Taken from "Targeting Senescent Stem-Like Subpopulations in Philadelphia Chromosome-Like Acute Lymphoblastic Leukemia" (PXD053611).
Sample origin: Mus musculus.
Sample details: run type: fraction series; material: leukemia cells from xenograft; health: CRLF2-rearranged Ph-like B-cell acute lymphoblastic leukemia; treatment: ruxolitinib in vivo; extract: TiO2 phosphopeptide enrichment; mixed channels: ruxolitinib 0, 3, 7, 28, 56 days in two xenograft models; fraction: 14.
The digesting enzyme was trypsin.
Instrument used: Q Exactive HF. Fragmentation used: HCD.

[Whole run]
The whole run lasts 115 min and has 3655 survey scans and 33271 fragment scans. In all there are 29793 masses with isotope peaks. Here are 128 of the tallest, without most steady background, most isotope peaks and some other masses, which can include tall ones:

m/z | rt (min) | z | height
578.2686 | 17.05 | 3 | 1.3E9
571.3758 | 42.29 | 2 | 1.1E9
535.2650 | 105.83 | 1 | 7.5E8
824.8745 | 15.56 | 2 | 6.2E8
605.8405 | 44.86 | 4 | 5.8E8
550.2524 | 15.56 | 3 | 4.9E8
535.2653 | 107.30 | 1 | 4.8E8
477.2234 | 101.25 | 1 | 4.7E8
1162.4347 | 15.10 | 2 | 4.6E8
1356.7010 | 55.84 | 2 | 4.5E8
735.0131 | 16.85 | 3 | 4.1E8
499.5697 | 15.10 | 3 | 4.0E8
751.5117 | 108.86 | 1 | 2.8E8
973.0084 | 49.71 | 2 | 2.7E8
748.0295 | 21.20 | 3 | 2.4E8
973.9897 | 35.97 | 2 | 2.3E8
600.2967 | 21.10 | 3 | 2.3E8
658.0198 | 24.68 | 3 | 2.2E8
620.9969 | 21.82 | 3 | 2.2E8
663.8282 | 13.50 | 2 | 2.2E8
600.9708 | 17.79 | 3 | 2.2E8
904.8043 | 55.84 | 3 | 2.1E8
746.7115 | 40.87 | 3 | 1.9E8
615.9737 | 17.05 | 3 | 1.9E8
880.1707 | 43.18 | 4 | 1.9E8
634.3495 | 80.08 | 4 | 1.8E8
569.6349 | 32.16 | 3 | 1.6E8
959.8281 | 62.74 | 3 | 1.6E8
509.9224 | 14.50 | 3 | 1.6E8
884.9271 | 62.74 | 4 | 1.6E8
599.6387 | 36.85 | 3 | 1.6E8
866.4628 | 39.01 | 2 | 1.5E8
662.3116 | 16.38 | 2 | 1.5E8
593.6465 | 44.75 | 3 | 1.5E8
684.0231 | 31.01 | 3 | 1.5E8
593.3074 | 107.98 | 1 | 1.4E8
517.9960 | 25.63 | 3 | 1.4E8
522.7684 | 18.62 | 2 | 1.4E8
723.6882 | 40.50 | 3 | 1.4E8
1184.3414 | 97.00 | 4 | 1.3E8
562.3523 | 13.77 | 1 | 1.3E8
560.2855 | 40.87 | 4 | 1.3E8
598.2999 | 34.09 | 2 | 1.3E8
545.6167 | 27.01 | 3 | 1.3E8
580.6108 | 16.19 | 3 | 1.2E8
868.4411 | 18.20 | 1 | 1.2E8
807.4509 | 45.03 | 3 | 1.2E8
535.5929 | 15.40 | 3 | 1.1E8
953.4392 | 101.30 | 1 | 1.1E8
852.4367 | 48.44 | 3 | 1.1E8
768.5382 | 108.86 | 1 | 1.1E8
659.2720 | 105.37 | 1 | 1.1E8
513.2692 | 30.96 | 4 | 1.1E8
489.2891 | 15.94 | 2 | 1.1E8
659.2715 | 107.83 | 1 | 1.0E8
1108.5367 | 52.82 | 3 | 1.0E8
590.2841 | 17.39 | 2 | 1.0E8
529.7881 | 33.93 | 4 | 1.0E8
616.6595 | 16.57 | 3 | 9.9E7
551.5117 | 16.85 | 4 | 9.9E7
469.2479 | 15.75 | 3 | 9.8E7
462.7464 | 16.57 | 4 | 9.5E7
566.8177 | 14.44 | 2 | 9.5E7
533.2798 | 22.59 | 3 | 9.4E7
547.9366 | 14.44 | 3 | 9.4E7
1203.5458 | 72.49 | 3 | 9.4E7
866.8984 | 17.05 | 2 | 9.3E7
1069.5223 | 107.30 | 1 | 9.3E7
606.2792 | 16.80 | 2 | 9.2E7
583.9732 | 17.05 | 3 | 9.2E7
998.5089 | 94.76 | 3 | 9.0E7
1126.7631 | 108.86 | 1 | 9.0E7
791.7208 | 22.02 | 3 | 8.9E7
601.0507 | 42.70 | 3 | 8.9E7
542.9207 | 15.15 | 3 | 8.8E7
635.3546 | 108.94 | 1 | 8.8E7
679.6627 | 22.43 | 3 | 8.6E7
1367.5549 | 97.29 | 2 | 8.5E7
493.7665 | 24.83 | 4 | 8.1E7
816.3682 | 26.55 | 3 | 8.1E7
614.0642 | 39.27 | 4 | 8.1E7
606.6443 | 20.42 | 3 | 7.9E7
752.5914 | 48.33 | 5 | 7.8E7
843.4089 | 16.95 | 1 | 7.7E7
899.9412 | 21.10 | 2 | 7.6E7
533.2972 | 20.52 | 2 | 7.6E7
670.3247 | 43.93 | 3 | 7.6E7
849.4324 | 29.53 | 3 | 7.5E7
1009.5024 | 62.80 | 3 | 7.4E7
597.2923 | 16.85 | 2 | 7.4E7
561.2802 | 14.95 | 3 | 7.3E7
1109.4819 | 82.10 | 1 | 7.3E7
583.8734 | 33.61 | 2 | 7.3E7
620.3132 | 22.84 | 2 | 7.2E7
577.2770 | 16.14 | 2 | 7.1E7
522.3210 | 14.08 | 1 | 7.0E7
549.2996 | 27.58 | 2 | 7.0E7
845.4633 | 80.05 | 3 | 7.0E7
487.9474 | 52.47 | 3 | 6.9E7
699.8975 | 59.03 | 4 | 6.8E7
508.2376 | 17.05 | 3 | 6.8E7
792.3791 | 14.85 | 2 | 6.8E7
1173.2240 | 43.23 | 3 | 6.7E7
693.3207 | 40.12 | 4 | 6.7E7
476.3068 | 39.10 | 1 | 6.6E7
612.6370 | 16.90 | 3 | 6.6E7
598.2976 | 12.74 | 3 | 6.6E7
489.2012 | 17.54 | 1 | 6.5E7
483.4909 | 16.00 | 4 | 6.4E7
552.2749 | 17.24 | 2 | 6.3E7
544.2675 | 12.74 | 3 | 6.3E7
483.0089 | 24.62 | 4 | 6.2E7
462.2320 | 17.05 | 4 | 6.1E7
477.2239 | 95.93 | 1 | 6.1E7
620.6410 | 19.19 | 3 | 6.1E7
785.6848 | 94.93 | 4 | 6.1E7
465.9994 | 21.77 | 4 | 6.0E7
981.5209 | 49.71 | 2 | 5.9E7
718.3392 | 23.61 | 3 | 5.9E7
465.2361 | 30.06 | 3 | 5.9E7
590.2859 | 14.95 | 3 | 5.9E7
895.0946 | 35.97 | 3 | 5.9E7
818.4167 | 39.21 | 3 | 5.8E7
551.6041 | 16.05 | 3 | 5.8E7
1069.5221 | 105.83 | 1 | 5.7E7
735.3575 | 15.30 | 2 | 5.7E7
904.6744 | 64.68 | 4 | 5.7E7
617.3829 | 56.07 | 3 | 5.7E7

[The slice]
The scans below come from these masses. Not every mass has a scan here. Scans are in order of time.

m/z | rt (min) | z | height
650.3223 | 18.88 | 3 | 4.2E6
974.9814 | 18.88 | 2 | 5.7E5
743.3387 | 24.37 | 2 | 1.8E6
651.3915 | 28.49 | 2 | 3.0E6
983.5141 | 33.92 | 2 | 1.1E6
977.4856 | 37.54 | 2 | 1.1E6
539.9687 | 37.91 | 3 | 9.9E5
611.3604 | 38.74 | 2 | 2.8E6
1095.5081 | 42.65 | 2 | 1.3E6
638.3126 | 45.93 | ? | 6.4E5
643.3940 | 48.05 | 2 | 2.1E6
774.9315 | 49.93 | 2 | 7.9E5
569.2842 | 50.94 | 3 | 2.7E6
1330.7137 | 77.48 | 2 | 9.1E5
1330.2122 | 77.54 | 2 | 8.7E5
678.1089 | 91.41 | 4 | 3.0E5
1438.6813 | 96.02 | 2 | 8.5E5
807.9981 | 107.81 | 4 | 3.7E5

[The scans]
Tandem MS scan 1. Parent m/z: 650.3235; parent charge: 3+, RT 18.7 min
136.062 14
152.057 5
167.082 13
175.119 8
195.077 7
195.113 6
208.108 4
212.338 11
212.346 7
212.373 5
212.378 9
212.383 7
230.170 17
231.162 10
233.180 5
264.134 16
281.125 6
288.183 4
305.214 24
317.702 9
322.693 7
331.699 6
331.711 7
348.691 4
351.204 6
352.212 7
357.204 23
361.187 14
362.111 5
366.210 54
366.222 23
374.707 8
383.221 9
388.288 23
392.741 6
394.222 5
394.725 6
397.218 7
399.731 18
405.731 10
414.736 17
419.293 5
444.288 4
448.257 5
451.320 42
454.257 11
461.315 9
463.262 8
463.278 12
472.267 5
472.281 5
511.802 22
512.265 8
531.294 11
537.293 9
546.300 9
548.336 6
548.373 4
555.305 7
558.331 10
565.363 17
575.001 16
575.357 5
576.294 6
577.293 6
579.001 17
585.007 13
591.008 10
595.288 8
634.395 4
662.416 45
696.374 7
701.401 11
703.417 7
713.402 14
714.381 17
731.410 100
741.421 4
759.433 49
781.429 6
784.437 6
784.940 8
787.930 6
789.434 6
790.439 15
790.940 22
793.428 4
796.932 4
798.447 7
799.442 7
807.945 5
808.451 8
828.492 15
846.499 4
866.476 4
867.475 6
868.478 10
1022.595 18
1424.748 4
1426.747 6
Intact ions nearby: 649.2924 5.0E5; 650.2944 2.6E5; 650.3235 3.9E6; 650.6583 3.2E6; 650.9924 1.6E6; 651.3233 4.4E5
Fragment annotation:
y1: 451.320
y2: 565.363
y3: 662.416
y3 2+: 331.711
y6 2+: 512.265
b1: 461.315
b1 2+: 231.162
b2: 575.357
b2 2+: 288.183
b3 2+: 331.699
y2-NH3: 548.336
y4-H3PO4 2+: 366.222
y5-H3PO4: 828.492
y6-H3PO4 2+: 463.278
y7-H3PO4: 1022.595
y7-H3PO4 2+: 511.802
b2-NH3: 558.331
b3-H2O 2+: 322.693
b4-H3PO4: 731.410
b4-H3PO4 2+: 366.210
b5-H3PO4 2+: 414.736
b6-H3PO4 2+: 463.262
b8-H3PO4 2+: 595.288
a3: 634.395
int(S(+79.97)PP): 362.111
whole tag: 305.214
Interpretation: (+304.21)-RNSS(+79.97)PPPS(+79.97)PNK(+304.21) (0.90); or (+304.21)-RNS(+79.97)SPPPS(+79.97)PNK(+304.21) (0.05)
Same sequence; the site is what is uncertain.

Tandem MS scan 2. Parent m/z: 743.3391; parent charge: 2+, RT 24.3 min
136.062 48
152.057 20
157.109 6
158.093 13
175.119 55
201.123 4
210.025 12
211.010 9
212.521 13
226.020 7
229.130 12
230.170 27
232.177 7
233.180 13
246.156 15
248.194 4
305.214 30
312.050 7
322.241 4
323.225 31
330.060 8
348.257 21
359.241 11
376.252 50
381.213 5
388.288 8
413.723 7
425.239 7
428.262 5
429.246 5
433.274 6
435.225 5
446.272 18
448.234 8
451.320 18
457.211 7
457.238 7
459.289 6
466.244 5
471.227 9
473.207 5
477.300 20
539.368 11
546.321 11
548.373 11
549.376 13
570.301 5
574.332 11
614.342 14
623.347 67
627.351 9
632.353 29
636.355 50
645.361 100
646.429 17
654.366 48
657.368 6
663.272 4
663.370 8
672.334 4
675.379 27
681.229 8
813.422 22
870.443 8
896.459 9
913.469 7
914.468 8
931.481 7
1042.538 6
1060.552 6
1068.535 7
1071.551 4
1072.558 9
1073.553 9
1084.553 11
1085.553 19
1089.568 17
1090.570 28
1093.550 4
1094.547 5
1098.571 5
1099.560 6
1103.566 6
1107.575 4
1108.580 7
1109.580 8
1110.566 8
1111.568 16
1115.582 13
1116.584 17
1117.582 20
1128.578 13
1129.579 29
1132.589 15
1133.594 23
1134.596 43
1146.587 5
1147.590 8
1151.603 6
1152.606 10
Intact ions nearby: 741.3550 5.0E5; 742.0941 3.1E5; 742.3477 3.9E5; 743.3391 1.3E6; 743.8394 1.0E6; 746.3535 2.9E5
Fragment annotation:
y1: 175.119
y2: 246.156
y3: 359.241
y4: 446.272
y5: 574.332
y6: 675.379
b1: 376.252
b2: 477.300
y1-H2O: 157.109
y1-NH3: 158.093
y2-NH3: 229.130
y4-H2O: 428.262
y4-NH3: 429.246
y6-H2O: 657.368
b2-H2O: 459.289
b3-H3PO4: 546.321
a1: 348.257
whole tag: 305.214
Interpretation: (+304.21)-ATS(+79.97)S(+79.97)TQSLAR (0.85); or (+304.21)-ATS(+79.97)ST(+79.97)QSLAR (0.05); or (+304.21)-ATSS(+79.97)T(+79.97)QSLAR (0.05)
Same sequence; the site is what is uncertain.

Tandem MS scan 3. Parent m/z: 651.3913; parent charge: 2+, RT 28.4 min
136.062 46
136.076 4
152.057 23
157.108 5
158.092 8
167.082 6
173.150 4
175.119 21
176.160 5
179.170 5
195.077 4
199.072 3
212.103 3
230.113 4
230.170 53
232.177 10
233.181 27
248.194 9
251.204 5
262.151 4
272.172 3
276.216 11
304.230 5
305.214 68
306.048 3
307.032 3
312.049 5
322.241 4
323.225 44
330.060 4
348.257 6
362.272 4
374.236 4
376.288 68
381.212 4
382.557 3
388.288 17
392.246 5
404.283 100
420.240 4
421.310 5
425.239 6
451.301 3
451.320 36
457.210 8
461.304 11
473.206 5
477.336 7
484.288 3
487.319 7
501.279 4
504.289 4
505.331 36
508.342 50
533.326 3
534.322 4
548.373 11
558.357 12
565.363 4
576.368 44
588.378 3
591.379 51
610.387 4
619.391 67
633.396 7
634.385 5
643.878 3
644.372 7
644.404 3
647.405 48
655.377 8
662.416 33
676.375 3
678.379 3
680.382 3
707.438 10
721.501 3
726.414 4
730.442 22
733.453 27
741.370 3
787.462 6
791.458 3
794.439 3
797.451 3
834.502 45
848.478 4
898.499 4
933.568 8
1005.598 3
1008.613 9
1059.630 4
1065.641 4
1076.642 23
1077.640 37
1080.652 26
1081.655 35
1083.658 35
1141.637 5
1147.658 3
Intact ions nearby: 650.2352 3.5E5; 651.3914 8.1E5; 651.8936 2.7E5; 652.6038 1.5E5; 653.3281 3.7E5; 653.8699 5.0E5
Fragment annotation:
y1: 451.320
y2: 508.342
y3: 655.377
y4: 726.414
y5: 797.451
y6: 898.499
b1: 404.283
b2: 505.331
b3: 576.368
b4: 647.405
b5: 794.439
y3-CH4SO: 591.379
y4-CH4SO: 662.416
y5-CH4SO: 733.453
y6-CH4SO: 834.502
b2-H2O: 487.319
b3-H2O: 558.357
b5-CH4SO: 730.442
b6-CH4SO: 787.462
a1: 376.288
a2: 477.336
a3: 548.373
precursor-CH4SO 2+: 619.391
whole tag: 305.214
Interpretation: (+304.21)-VTAAM(+15.99)GK(+304.21) (0.99)

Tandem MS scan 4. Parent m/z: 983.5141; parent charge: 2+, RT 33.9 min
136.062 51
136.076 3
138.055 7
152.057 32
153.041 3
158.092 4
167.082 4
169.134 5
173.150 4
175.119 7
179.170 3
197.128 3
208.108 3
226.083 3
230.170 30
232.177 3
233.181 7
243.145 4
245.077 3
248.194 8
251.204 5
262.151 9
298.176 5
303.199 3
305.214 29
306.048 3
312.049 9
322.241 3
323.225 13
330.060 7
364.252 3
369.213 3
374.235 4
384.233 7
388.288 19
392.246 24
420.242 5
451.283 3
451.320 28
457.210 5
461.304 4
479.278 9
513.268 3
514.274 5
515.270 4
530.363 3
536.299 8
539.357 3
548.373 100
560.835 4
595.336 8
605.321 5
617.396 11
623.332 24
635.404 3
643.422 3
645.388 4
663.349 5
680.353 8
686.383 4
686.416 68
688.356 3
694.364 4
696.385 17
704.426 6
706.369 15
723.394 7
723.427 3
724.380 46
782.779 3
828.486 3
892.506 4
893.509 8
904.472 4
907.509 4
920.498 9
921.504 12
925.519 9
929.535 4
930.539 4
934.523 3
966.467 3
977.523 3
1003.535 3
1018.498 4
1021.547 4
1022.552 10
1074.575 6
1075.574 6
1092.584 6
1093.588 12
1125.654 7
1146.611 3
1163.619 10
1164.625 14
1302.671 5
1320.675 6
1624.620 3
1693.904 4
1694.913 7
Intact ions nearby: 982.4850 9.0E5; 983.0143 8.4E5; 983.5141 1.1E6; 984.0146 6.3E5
Fragment annotation:
y1: 451.320
y2: 548.373
y3: 635.404
b1: 392.246
b2: 479.278
b3: 536.299
b4: 623.332
b5: 724.380
b7: 920.498
b8: 1021.547
b9: 1092.584
b10: 1163.619
y2-H2O: 530.363
y3-H2O: 617.396
y4-H3PO4: 704.426
b4-H2O: 605.321
b5-H2O: 706.369
b8-H2O: 1003.535
b9-H2O: 1074.575
a1: 364.252
a2: 451.283
a4: 595.336
a5: 696.385
a7: 892.506
int(TPV): 298.176
int(PVTA): 369.213
whole tag: 305.214
a7 M+1: 893.509
b7 M+1: 921.504
b8 M+1: 1022.552
b9-H2O M+1: 1075.574
b9 M+1: 1093.588
b10 M+1: 1164.625
Interpretation: (+304.21)-SSGSTPVTAAS(+79.97)SPK(+304.21) with an M+1 precursor (0.55); or (+304.21)-SSGSTPVTAASS(+79.97)PK(+304.21) with an M+1 precursor (0.45)
Same sequence; the site is what is uncertain.

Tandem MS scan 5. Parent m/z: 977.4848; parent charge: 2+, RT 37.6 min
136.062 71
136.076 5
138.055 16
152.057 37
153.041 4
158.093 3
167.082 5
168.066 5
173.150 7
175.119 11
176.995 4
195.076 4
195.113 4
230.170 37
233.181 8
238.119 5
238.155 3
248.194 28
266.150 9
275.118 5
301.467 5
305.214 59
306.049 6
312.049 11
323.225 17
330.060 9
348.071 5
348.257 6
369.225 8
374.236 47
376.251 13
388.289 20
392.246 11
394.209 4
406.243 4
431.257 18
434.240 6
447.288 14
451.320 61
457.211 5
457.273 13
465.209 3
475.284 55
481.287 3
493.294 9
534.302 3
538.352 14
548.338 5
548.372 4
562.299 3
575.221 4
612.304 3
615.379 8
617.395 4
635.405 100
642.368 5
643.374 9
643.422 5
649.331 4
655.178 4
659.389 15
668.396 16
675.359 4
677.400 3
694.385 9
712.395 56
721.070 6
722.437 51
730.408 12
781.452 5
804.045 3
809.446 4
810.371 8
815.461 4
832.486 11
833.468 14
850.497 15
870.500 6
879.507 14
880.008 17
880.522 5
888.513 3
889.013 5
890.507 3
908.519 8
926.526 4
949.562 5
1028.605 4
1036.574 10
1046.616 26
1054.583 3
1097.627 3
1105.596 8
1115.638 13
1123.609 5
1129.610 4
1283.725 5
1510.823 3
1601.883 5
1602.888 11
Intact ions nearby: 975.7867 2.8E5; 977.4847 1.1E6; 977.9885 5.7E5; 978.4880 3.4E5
Fragment annotation:
y1: 451.320
y2: 538.352
y3: 635.405
y4: 722.437
y5: 850.497
y6: 949.562
y6 2+: 475.284
y7: 1046.616
b1: 392.246
y3-H2O: 617.395
y5-H2O: 832.486
y5-NH3: 833.468
y7-H2O: 1028.605
y8-H3PO4: 1115.638
y10-H3PO4: 1283.725
y10-H3PO4 2+: 642.368
b4-H3PO4: 643.374
b5-H3PO4: 810.371
whole tag: 305.214
Interpretation: (+304.21)-ST(+79.97)PAS(+79.97)PVQSPSK(+304.21) (0.90); or (+304.21)-S(+79.97)TPAS(+79.97)PVQSPSK(+304.21) (0.05)
Same sequence; the site is what is uncertain.

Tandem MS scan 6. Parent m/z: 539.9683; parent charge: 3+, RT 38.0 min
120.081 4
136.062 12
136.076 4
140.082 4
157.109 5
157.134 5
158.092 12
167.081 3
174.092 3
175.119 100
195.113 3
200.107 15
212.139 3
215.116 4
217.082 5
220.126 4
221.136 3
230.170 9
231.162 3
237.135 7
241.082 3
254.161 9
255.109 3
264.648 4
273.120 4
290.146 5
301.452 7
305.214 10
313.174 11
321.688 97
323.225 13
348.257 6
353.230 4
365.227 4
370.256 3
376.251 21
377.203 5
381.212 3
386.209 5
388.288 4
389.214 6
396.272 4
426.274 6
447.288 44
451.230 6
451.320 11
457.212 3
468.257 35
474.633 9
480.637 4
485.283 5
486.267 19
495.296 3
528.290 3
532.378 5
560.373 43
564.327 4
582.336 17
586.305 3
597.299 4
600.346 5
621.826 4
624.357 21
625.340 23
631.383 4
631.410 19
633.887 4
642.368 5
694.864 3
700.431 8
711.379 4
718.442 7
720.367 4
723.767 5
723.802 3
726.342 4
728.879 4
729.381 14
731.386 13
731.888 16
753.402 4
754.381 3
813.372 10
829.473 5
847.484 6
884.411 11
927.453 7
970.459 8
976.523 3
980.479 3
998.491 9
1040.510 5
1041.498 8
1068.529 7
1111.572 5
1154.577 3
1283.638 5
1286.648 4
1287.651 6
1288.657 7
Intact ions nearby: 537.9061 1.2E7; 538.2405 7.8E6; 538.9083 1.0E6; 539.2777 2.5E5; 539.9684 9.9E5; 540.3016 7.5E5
Fragment annotation:
y1: 175.119
y2: 290.146
y3: 389.214
y3 2+: 195.113
y5: 642.368
y5 2+: 321.688
y6 2+: 386.209
y10 2+: 586.305
y11 2+: 621.826
b1: 376.251
b2: 447.288
b3: 560.373
b4: 631.410
b5: 718.442
b6: 847.484
b7: 976.523
y1-H2O: 157.109
y1-NH3: 158.092
y2-NH3: 273.120
y4-NH3: 528.290
y4-NH3 2+: 264.648
y5-H2O: 624.357
y5-NH3: 625.340
y5-NH3 2+: 313.174
y6-H2O: 753.402
y6-NH3: 754.381
y6-H2O 2+: 377.203
y8-NH3: 970.459
y9-H2O: 1040.510
y9-NH3: 1041.498
y10-NH3: 1154.577
b5-H2O: 700.431
b6-H2O: 829.473
a1: 348.257
a3: 532.378
int(SE): 217.082
int(PR): 254.161
int(PRV): 353.230
int(PRVD): 468.257
whole tag: 305.214
Interpretation: (+304.21)-AALASEEPRVDR (0.99)

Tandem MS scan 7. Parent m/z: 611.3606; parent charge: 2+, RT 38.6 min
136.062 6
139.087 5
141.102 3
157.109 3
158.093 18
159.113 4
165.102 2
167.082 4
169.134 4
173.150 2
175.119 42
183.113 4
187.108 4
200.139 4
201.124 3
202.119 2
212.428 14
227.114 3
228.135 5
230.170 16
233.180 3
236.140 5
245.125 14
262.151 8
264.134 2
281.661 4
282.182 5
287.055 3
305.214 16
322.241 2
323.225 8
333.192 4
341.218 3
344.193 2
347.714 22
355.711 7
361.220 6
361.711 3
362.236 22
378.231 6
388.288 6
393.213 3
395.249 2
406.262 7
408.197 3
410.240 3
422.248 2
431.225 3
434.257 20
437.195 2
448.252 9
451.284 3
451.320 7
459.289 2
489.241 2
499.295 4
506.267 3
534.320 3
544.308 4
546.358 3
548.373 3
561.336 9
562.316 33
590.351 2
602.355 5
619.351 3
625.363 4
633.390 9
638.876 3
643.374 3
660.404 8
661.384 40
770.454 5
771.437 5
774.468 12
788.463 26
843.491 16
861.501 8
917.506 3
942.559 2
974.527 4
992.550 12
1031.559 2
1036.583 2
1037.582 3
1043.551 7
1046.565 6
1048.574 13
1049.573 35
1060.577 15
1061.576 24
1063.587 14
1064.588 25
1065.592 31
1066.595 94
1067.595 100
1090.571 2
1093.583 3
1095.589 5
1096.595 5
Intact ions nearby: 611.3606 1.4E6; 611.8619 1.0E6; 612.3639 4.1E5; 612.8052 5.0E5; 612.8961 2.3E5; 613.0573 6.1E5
Fragment annotation:
y1: 175.119
y2: 262.151
y3: 361.220
y4: 448.252
y5: 561.336
y6: 660.404
y7: 788.463
b1: 434.257
b2: 562.316
b3: 661.384
b4: 774.468
b5: 861.501
y1-H2O: 157.109
y1-NH3: 158.093
y2-NH3: 245.125
y3-NH3: 344.193
y4-NH3: 431.225
y7-H2O: 770.454
y7-NH3: 771.437
b2-H2O: 544.308
b3-H2O: 643.374
b5-H2O: 843.491
b6-H2O: 942.559
a1: 406.262
a2: 534.320
a3: 633.390
precursor-H2O 2+: 602.355
int(QVL): 341.218
whole tag: 305.214
Interpretation: (+304.21)-EQVLSVSR (0.99)

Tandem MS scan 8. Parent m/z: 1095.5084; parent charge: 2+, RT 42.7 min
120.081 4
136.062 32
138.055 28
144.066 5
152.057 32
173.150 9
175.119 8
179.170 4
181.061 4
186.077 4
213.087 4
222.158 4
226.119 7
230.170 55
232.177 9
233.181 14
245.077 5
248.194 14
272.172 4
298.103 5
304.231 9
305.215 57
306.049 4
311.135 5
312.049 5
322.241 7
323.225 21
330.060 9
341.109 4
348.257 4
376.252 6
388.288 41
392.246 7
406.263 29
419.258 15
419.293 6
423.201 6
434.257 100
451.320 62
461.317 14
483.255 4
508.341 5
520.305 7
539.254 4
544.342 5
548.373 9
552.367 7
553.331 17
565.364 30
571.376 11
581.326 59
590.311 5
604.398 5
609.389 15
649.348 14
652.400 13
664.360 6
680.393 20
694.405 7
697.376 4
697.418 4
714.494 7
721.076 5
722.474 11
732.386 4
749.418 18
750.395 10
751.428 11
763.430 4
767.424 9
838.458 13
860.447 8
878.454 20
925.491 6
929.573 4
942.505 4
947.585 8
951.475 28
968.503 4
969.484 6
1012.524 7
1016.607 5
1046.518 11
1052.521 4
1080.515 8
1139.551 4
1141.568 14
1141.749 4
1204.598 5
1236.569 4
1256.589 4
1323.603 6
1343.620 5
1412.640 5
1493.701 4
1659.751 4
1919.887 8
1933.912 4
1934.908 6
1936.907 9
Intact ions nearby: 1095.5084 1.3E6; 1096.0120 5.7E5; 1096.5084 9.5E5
Fragment annotation:
y1: 451.320
y2: 565.364
y3: 694.405
y4: 751.428
y5: 838.458
y6: 925.491
y7: 1012.524
y8: 1141.568
y9: 1256.589
b1: 434.257
b2: 581.326
b3: 680.393
b4: 767.424
y11-H3PO4: 1412.640
b4-H2O: 749.418
b6-H3PO4: 951.475
b7-H3PO4: 1080.515
a1: 406.263
a2: 553.331
a3: 652.400
precursor-H3PO4 2+: 1046.518
immonium F: 120.081
whole tag: 305.215
Interpretation: (+304.21)-EFVSS(+79.97)DESSSGENK(+304.21) (0.70); or (+304.21)-EFVS(+79.97)SDESSSGENK(+304.21) (0.30)
Same sequence; the site is what is uncertain.

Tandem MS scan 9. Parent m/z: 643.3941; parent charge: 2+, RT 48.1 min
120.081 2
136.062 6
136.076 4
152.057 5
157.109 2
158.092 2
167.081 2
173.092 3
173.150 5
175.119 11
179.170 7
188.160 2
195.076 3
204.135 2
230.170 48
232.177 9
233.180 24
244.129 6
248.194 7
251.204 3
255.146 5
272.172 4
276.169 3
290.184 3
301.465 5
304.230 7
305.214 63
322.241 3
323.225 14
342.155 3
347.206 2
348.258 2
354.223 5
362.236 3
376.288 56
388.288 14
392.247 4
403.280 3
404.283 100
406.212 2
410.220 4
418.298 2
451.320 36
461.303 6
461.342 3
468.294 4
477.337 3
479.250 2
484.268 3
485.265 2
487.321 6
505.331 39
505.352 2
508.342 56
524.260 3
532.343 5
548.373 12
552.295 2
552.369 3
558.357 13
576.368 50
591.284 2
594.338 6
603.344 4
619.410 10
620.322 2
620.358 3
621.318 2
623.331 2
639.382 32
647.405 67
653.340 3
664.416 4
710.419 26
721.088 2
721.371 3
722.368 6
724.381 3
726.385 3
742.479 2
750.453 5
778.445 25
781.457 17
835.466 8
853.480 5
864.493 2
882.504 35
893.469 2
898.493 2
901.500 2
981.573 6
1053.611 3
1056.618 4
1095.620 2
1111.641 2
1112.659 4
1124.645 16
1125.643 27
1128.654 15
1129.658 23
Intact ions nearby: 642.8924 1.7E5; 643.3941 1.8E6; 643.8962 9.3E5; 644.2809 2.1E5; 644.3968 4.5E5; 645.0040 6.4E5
Compared with scan 3, this peptide measures about 15.99 Da lighter. The peaks in common include that scan's b1, b2, b3, b4, y1 and y2. Moved by the same mass: that scan's b5 to 778.445, y3 to 639.382, y4 to 710.419, y5 to 781.457, y6 to 882.504.
Fragment annotation:
y1: 451.320
y2: 508.342
y3: 639.382
y4: 710.419
y5: 781.457
y6: 882.504
b1: 404.283
b2: 505.331
b3: 576.368
b4: 647.405
b5: 778.445
b6: 835.466
y6-H2O: 864.493
b2-H2O: 487.321
b3-H2O: 558.357
a1: 376.288
a2: 477.337
a3: 548.373
a4: 619.410
a5: 750.453
int(TA): 173.092
int(TAA): 244.129
whole tag: 305.214
Interpretation: (+304.21)-VTAAMGK(+304.21) (0.99)

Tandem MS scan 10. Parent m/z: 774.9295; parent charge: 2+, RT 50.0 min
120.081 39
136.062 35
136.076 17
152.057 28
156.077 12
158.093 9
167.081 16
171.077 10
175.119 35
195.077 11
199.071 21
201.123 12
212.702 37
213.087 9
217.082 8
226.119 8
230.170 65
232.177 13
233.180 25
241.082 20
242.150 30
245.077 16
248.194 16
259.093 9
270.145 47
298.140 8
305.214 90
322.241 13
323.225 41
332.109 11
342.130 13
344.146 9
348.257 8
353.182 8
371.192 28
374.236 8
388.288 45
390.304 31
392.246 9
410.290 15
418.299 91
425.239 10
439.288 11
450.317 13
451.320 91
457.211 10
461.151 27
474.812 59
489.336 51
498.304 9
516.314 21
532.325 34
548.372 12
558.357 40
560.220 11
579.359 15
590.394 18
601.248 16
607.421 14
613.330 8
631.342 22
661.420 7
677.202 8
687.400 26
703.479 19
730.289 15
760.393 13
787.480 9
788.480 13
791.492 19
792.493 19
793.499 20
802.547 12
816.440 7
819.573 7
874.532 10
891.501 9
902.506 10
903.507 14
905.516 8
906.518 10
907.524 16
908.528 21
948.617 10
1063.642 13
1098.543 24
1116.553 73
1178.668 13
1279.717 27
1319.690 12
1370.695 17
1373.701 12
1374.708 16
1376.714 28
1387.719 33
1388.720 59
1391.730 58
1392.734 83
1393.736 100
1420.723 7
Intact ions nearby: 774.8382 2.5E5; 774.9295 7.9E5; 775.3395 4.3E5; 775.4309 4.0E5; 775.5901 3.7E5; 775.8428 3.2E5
Fragment annotation:
y1: 451.320
y2: 607.421
y4: 819.573
y5: 948.617
y5 2+: 474.812
y6: 1063.642
y6 2+: 532.325
y7: 1178.668
y8: 1279.717
b2: 171.077
b3: 270.145
b4: 371.192
b6: 601.248
b7: 730.289
b10: 1098.543
y2-NH3: 590.394
y3-NH3: 703.479
y4-NH3: 802.547
b4-H2O: 353.182
a3: 242.150
int(TDD): 332.109
int(DEV): 344.146
int(TDDE): 461.151
int(EVIR): 498.304
whole tag: 305.214
Interpretation: (+42.01)-GAVTDDEVIRK(+304.21) (0.99)

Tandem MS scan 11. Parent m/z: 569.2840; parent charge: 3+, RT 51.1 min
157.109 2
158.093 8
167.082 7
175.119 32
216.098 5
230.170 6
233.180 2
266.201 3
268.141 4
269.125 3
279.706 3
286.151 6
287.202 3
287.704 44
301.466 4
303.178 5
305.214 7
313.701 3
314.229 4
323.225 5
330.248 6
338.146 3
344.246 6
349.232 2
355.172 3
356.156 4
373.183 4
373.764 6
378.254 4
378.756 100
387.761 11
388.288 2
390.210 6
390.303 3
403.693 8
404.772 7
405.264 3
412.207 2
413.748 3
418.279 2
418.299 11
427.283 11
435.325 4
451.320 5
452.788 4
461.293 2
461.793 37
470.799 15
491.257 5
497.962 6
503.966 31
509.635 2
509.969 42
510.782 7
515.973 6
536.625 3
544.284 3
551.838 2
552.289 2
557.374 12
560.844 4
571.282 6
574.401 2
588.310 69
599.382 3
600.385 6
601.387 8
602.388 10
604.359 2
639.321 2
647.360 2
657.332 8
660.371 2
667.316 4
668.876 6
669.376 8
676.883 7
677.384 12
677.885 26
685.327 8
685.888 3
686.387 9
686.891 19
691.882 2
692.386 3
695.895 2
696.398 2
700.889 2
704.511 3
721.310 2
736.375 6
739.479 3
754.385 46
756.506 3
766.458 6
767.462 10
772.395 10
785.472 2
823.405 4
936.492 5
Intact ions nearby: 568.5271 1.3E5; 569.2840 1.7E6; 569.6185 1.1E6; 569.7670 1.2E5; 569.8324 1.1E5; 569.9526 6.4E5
Fragment annotation:
y1: 175.119
y2: 303.178
y3: 390.210
y4: 491.257
y5: 588.310
b1: 418.299
b2: 574.401
b2 2+: 287.704
b3 2+: 344.246
y1-H2O: 157.109
y1-NH3: 158.093
y2-NH3: 286.151
y3-NH3: 373.183
y5-NH3: 571.282
y6-H3PO4: 657.332
y7-H3PO4: 754.385
b2-NH3: 557.374
b4-H3PO4: 756.506
b4-H3PO4 2+: 378.756
b5-H3PO4 2+: 427.283
b6-H3PO4 2+: 510.782
a1: 390.303
precursor-H3PO4 3+: 536.625
int(SQ): 216.098
whole tag: 305.214
Interpretation: (+304.21)-LRLS(+79.97)PS(+79.97)PTSQR (0.99)

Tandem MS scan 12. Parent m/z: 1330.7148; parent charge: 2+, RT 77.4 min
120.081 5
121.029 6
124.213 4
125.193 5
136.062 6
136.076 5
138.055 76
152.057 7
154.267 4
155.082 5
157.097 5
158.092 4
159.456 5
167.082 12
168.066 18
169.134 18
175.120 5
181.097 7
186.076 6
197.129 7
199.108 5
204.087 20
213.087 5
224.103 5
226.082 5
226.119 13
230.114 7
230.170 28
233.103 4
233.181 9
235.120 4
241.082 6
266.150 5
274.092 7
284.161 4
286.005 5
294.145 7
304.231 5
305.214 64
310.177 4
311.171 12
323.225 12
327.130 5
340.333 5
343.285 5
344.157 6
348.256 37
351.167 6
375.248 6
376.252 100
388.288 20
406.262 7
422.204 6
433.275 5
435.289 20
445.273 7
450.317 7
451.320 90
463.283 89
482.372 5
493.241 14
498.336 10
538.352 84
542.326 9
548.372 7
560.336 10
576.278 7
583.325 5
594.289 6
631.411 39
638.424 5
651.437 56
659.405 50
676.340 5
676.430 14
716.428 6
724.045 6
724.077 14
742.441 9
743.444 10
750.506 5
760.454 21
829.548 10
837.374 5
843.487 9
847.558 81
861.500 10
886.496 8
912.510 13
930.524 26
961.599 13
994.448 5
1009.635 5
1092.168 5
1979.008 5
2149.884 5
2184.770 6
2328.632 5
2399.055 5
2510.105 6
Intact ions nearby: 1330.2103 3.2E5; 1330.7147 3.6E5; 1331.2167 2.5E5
Fragment annotation:
y1: 451.320
y2: 538.352
y3: 651.437
y4: 750.506
y5: 847.558
y6: 961.599
b1: 376.252
b2: 463.283
b3: 560.336
b4: 659.405
b5: 760.454
b6: 861.500
y5-H2O: 829.548
b2-H2O: 445.273
b3-H2O: 542.326
b5-H2O: 742.441
b6-H2O: 843.487
b7-H3PO4: 930.524
a1: 348.256
a2: 435.289
a4: 631.411
int(PV-CO): 169.134
int(PT-H2O): 181.097
int(PV): 197.129
int(PT): 199.108
int(TQ): 230.114
int(SPV-H2O): 266.150
int(SPV): 284.161
int(NPV): 311.171
int(TQN): 344.157
whole tag: 305.214
b5-H2O M+1: 743.444
Interpretation: (+304.21)-ASPVTTS(+79.97)PTAATTQNPVLSK(+304.21) with an M+1 precursor (0.85)

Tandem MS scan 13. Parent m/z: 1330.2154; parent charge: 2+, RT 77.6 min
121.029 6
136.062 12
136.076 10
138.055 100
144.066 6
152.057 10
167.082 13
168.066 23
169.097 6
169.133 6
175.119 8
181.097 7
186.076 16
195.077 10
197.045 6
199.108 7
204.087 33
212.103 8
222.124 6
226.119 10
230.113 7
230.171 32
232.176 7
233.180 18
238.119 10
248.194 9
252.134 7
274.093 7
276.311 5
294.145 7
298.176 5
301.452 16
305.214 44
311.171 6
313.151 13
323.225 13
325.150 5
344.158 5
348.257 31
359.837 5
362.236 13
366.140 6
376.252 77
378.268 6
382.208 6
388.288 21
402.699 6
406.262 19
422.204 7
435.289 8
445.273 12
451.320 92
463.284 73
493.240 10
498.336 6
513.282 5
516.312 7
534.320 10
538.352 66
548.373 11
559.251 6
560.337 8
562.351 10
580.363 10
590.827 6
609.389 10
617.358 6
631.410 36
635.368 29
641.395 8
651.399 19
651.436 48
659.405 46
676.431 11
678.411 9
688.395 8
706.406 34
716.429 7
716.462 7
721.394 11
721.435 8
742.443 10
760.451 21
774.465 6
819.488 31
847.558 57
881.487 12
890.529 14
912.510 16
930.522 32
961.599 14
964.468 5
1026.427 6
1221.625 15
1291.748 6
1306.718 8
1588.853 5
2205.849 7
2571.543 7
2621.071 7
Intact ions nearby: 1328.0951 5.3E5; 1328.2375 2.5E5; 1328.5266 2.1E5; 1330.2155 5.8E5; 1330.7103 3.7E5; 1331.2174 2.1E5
Fragment annotation:
y1: 451.320
y2: 538.352
y3: 651.436
y5: 847.558
y6: 961.599
y9: 1291.748
b1: 376.252
b2: 463.284
b3: 560.337
b4: 659.405
b5: 760.451
b2-H2O: 445.273
b4-H2O: 641.395
b5-H2O: 742.443
b7-H3PO4: 930.522
a1: 348.257
a2: 435.289
a4: 631.410
int(PVT): 298.176
int(NPV): 311.171
int(TQN): 344.158
whole tag: 305.214
Interpretation: (+304.21)-ASPVTTS(+79.97)PTAATTQNPVLSK(+304.21) (0.50); or (+304.21)-ASPVTT(+79.97)SPTAATTQNPVLSK(+304.21) (0.40)
Same sequence; the site is what is uncertain.

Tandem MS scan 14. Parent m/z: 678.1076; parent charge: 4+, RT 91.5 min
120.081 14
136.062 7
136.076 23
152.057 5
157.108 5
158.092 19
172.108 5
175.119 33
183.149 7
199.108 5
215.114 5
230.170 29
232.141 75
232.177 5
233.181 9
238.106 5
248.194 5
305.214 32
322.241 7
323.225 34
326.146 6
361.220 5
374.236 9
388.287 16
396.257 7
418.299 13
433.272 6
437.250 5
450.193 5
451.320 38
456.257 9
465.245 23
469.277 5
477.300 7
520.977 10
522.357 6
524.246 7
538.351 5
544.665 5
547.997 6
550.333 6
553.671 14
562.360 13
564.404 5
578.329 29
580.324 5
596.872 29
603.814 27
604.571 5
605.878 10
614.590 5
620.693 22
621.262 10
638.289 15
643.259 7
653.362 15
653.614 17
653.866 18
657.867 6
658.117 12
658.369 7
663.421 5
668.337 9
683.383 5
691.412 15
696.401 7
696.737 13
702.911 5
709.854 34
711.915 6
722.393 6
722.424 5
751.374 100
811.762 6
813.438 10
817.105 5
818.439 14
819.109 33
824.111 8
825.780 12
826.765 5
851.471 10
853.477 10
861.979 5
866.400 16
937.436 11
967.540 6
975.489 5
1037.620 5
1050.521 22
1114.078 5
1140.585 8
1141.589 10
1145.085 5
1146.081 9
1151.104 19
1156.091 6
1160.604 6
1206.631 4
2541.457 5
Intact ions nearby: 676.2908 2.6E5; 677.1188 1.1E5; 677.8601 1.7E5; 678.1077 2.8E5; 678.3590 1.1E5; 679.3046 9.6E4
Fragment annotation:
y1: 175.119
y2: 232.141
y4: 524.246
y5: 638.289
y6: 751.374
y7: 866.400
y8: 937.436
y9: 1050.521
y10: 1206.631
y10 2+: 603.814
y12 2+: 709.854
b1: 465.245
b2: 578.329
b3: 691.412
b4 2+: 562.360
y1-H2O: 157.108
y1-NH3: 158.092
y2-NH3: 215.114
y5-NH3: 621.262
y16-NH3 2+: 1114.078
b5-H3PO4 2+: 596.872
b7-H3PO4 2+: 702.911
a1: 437.250
a2: 550.333
a3: 663.421
int(DRLA): 456.257
int(PDRLAD): 668.337
immonium Y: 136.076
whole tag: 305.214
Interpretation: (+304.21)-C(+57.02)LIK(+304.21)S(+79.97)PDRLADINYEGR with an M+1 precursor (0.99)

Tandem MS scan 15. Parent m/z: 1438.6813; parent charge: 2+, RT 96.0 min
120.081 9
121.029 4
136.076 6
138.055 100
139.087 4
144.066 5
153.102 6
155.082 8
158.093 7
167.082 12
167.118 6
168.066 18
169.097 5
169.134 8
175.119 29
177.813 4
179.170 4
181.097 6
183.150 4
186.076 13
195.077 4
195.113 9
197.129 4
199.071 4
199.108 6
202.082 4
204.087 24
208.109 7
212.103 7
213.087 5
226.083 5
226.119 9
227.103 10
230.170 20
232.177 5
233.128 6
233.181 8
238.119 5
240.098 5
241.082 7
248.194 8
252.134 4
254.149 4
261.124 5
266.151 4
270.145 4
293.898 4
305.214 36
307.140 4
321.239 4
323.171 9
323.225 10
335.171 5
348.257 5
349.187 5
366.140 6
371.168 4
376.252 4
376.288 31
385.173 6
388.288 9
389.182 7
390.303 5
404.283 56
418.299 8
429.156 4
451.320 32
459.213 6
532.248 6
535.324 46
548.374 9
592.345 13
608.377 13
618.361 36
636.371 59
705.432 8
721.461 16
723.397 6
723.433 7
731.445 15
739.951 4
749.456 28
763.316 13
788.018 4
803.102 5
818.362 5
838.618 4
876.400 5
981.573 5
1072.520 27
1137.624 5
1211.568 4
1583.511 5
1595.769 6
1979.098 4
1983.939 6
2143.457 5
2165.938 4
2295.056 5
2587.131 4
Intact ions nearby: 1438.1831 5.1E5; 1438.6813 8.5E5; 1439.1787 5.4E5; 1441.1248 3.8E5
Fragment annotation:
y1: 175.119
y5: 532.248
y7: 763.316
y8: 876.400
y10: 1072.520
b1: 404.283
b2: 535.324
b3: 636.371
b4: 749.456
b7: 1137.624
y1-NH3: 158.093
b3-H2O: 618.361
b4-H2O: 731.445
a1: 376.288
a3: 608.377
a4: 721.461
int(PYQ): 389.182
immonium Y: 136.076
whole tag: 305.214
Interpretation: (+304.21)-VMTIPYQPM(+15.99)PASS(+79.97)PVIC(+57.02)AGGQDR with an M+1 precursor (0.75); or (+304.21)-VMTIPYQPM(+15.99)PAS(+79.97)SPVIC(+57.02)AGGQDR with an M+1 precursor (0.15)
Same sequence; the site is what is uncertain.

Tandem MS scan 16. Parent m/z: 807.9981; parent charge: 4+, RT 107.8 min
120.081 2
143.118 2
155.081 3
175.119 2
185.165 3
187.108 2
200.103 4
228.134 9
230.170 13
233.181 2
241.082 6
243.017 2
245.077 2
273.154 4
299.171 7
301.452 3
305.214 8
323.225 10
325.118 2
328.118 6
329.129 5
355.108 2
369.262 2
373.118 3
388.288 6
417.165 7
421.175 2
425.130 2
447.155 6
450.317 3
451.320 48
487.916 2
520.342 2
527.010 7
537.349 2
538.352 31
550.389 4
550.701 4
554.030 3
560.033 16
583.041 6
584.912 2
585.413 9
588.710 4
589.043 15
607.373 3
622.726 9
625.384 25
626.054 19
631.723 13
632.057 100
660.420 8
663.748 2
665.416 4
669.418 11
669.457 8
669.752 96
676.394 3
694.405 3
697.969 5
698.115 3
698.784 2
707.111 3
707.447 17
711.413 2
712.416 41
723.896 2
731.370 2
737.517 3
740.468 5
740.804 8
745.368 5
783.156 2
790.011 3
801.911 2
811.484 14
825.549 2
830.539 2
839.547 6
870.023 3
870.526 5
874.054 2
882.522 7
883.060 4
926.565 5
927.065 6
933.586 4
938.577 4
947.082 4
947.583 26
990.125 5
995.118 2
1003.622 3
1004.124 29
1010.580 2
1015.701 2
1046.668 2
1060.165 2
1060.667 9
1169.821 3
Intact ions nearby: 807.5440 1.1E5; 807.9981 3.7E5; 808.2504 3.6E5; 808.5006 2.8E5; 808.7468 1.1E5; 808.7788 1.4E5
Fragment annotation:
y1: 451.320
y2: 538.352
y3: 625.384
y4: 712.416
y5: 811.484
y6: 882.522
y7: 1010.580
b1: 737.517
b1 2+: 369.262
b2: 1169.821
b2 2+: 585.413
b4 2+: 669.457
b5 2+: 697.969
b7 2+: 790.011
b7 3+: 527.010
b8 2+: 839.547
b8 3+: 560.033
b9 2+: 883.060
b9 3+: 589.043
b10 2+: 947.583
b10 3+: 632.057
b11 2+: 1004.124
b11 3+: 669.752
b12 2+: 1060.667
b12 3+: 707.447
b13 3+: 740.468
b14 3+: 783.156
y2-H2O: 520.342
y3-H2O: 607.373
y4-H2O: 694.405
b8-H2O 2+: 830.539
b9-H2O 2+: 874.054
b10-H2O 2+: 938.577
b11-H2O 2+: 995.118
int(GP): 155.081
int(SV): 187.108
int(QA): 200.103
int(VQ): 228.134
int(VQA): 299.171
whole tag: 305.214
b13 3+ M+1: 740.804
Interpretation: (+304.21)-K(+304.21)K(+304.21)PAGPSVSELIVQAVSSSK(+304.21) (0.99)

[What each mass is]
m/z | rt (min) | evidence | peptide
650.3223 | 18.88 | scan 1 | (+304.21)-RNSS(+79.97)PPPS(+79.97)PNK(+304.21) (site uncertain)
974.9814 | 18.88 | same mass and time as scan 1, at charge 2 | (+304.21)-RNSS(+79.97)PPPS(+79.97)PNK(+304.21) (site uncertain)
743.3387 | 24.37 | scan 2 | (+304.21)-ATS(+79.97)S(+79.97)TQSLAR (site uncertain)
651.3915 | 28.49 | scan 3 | (+304.21)-VTAAM(+15.99)GK(+304.21)
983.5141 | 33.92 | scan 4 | (+304.21)-SSGSTPVTAAS(+79.97)SPK(+304.21) with an M+1 precursor (site uncertain)
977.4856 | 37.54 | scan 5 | (+304.21)-ST(+79.97)PAS(+79.97)PVQSPSK(+304.21) (site uncertain)
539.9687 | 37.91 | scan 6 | (+304.21)-AALASEEPRVDR
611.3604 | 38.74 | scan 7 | (+304.21)-EQVLSVSR
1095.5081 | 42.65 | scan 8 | (+304.21)-EFVSS(+79.97)DESSSGENK(+304.21) (site uncertain)
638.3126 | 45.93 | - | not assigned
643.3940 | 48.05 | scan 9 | (+304.21)-VTAAMGK(+304.21)
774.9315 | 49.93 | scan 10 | (+42.01)-GAVTDDEVIRK(+304.21)
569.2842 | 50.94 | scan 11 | (+304.21)-LRLS(+79.97)PS(+79.97)PTSQR
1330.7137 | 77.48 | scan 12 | (+304.21)-ASPVTTS(+79.97)PTAATTQNPVLSK(+304.21) with an M+1 precursor
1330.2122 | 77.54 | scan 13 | (+304.21)-ASPVTTS(+79.97)PTAATTQNPVLSK(+304.21) (site uncertain)
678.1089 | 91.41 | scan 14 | (+304.21)-C(+57.02)LIK(+304.21)S(+79.97)PDRLADINYEGR with an M+1 precursor
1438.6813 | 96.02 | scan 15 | (+304.21)-VMTIPYQPM(+15.99)PASS(+79.97)PVIC(+57.02)AGGQDR with an M+1 precursor (site uncertain)
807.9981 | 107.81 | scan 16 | (+304.21)-K(+304.21)K(+304.21)PAGPSVSELIVQAVSSSK(+304.21)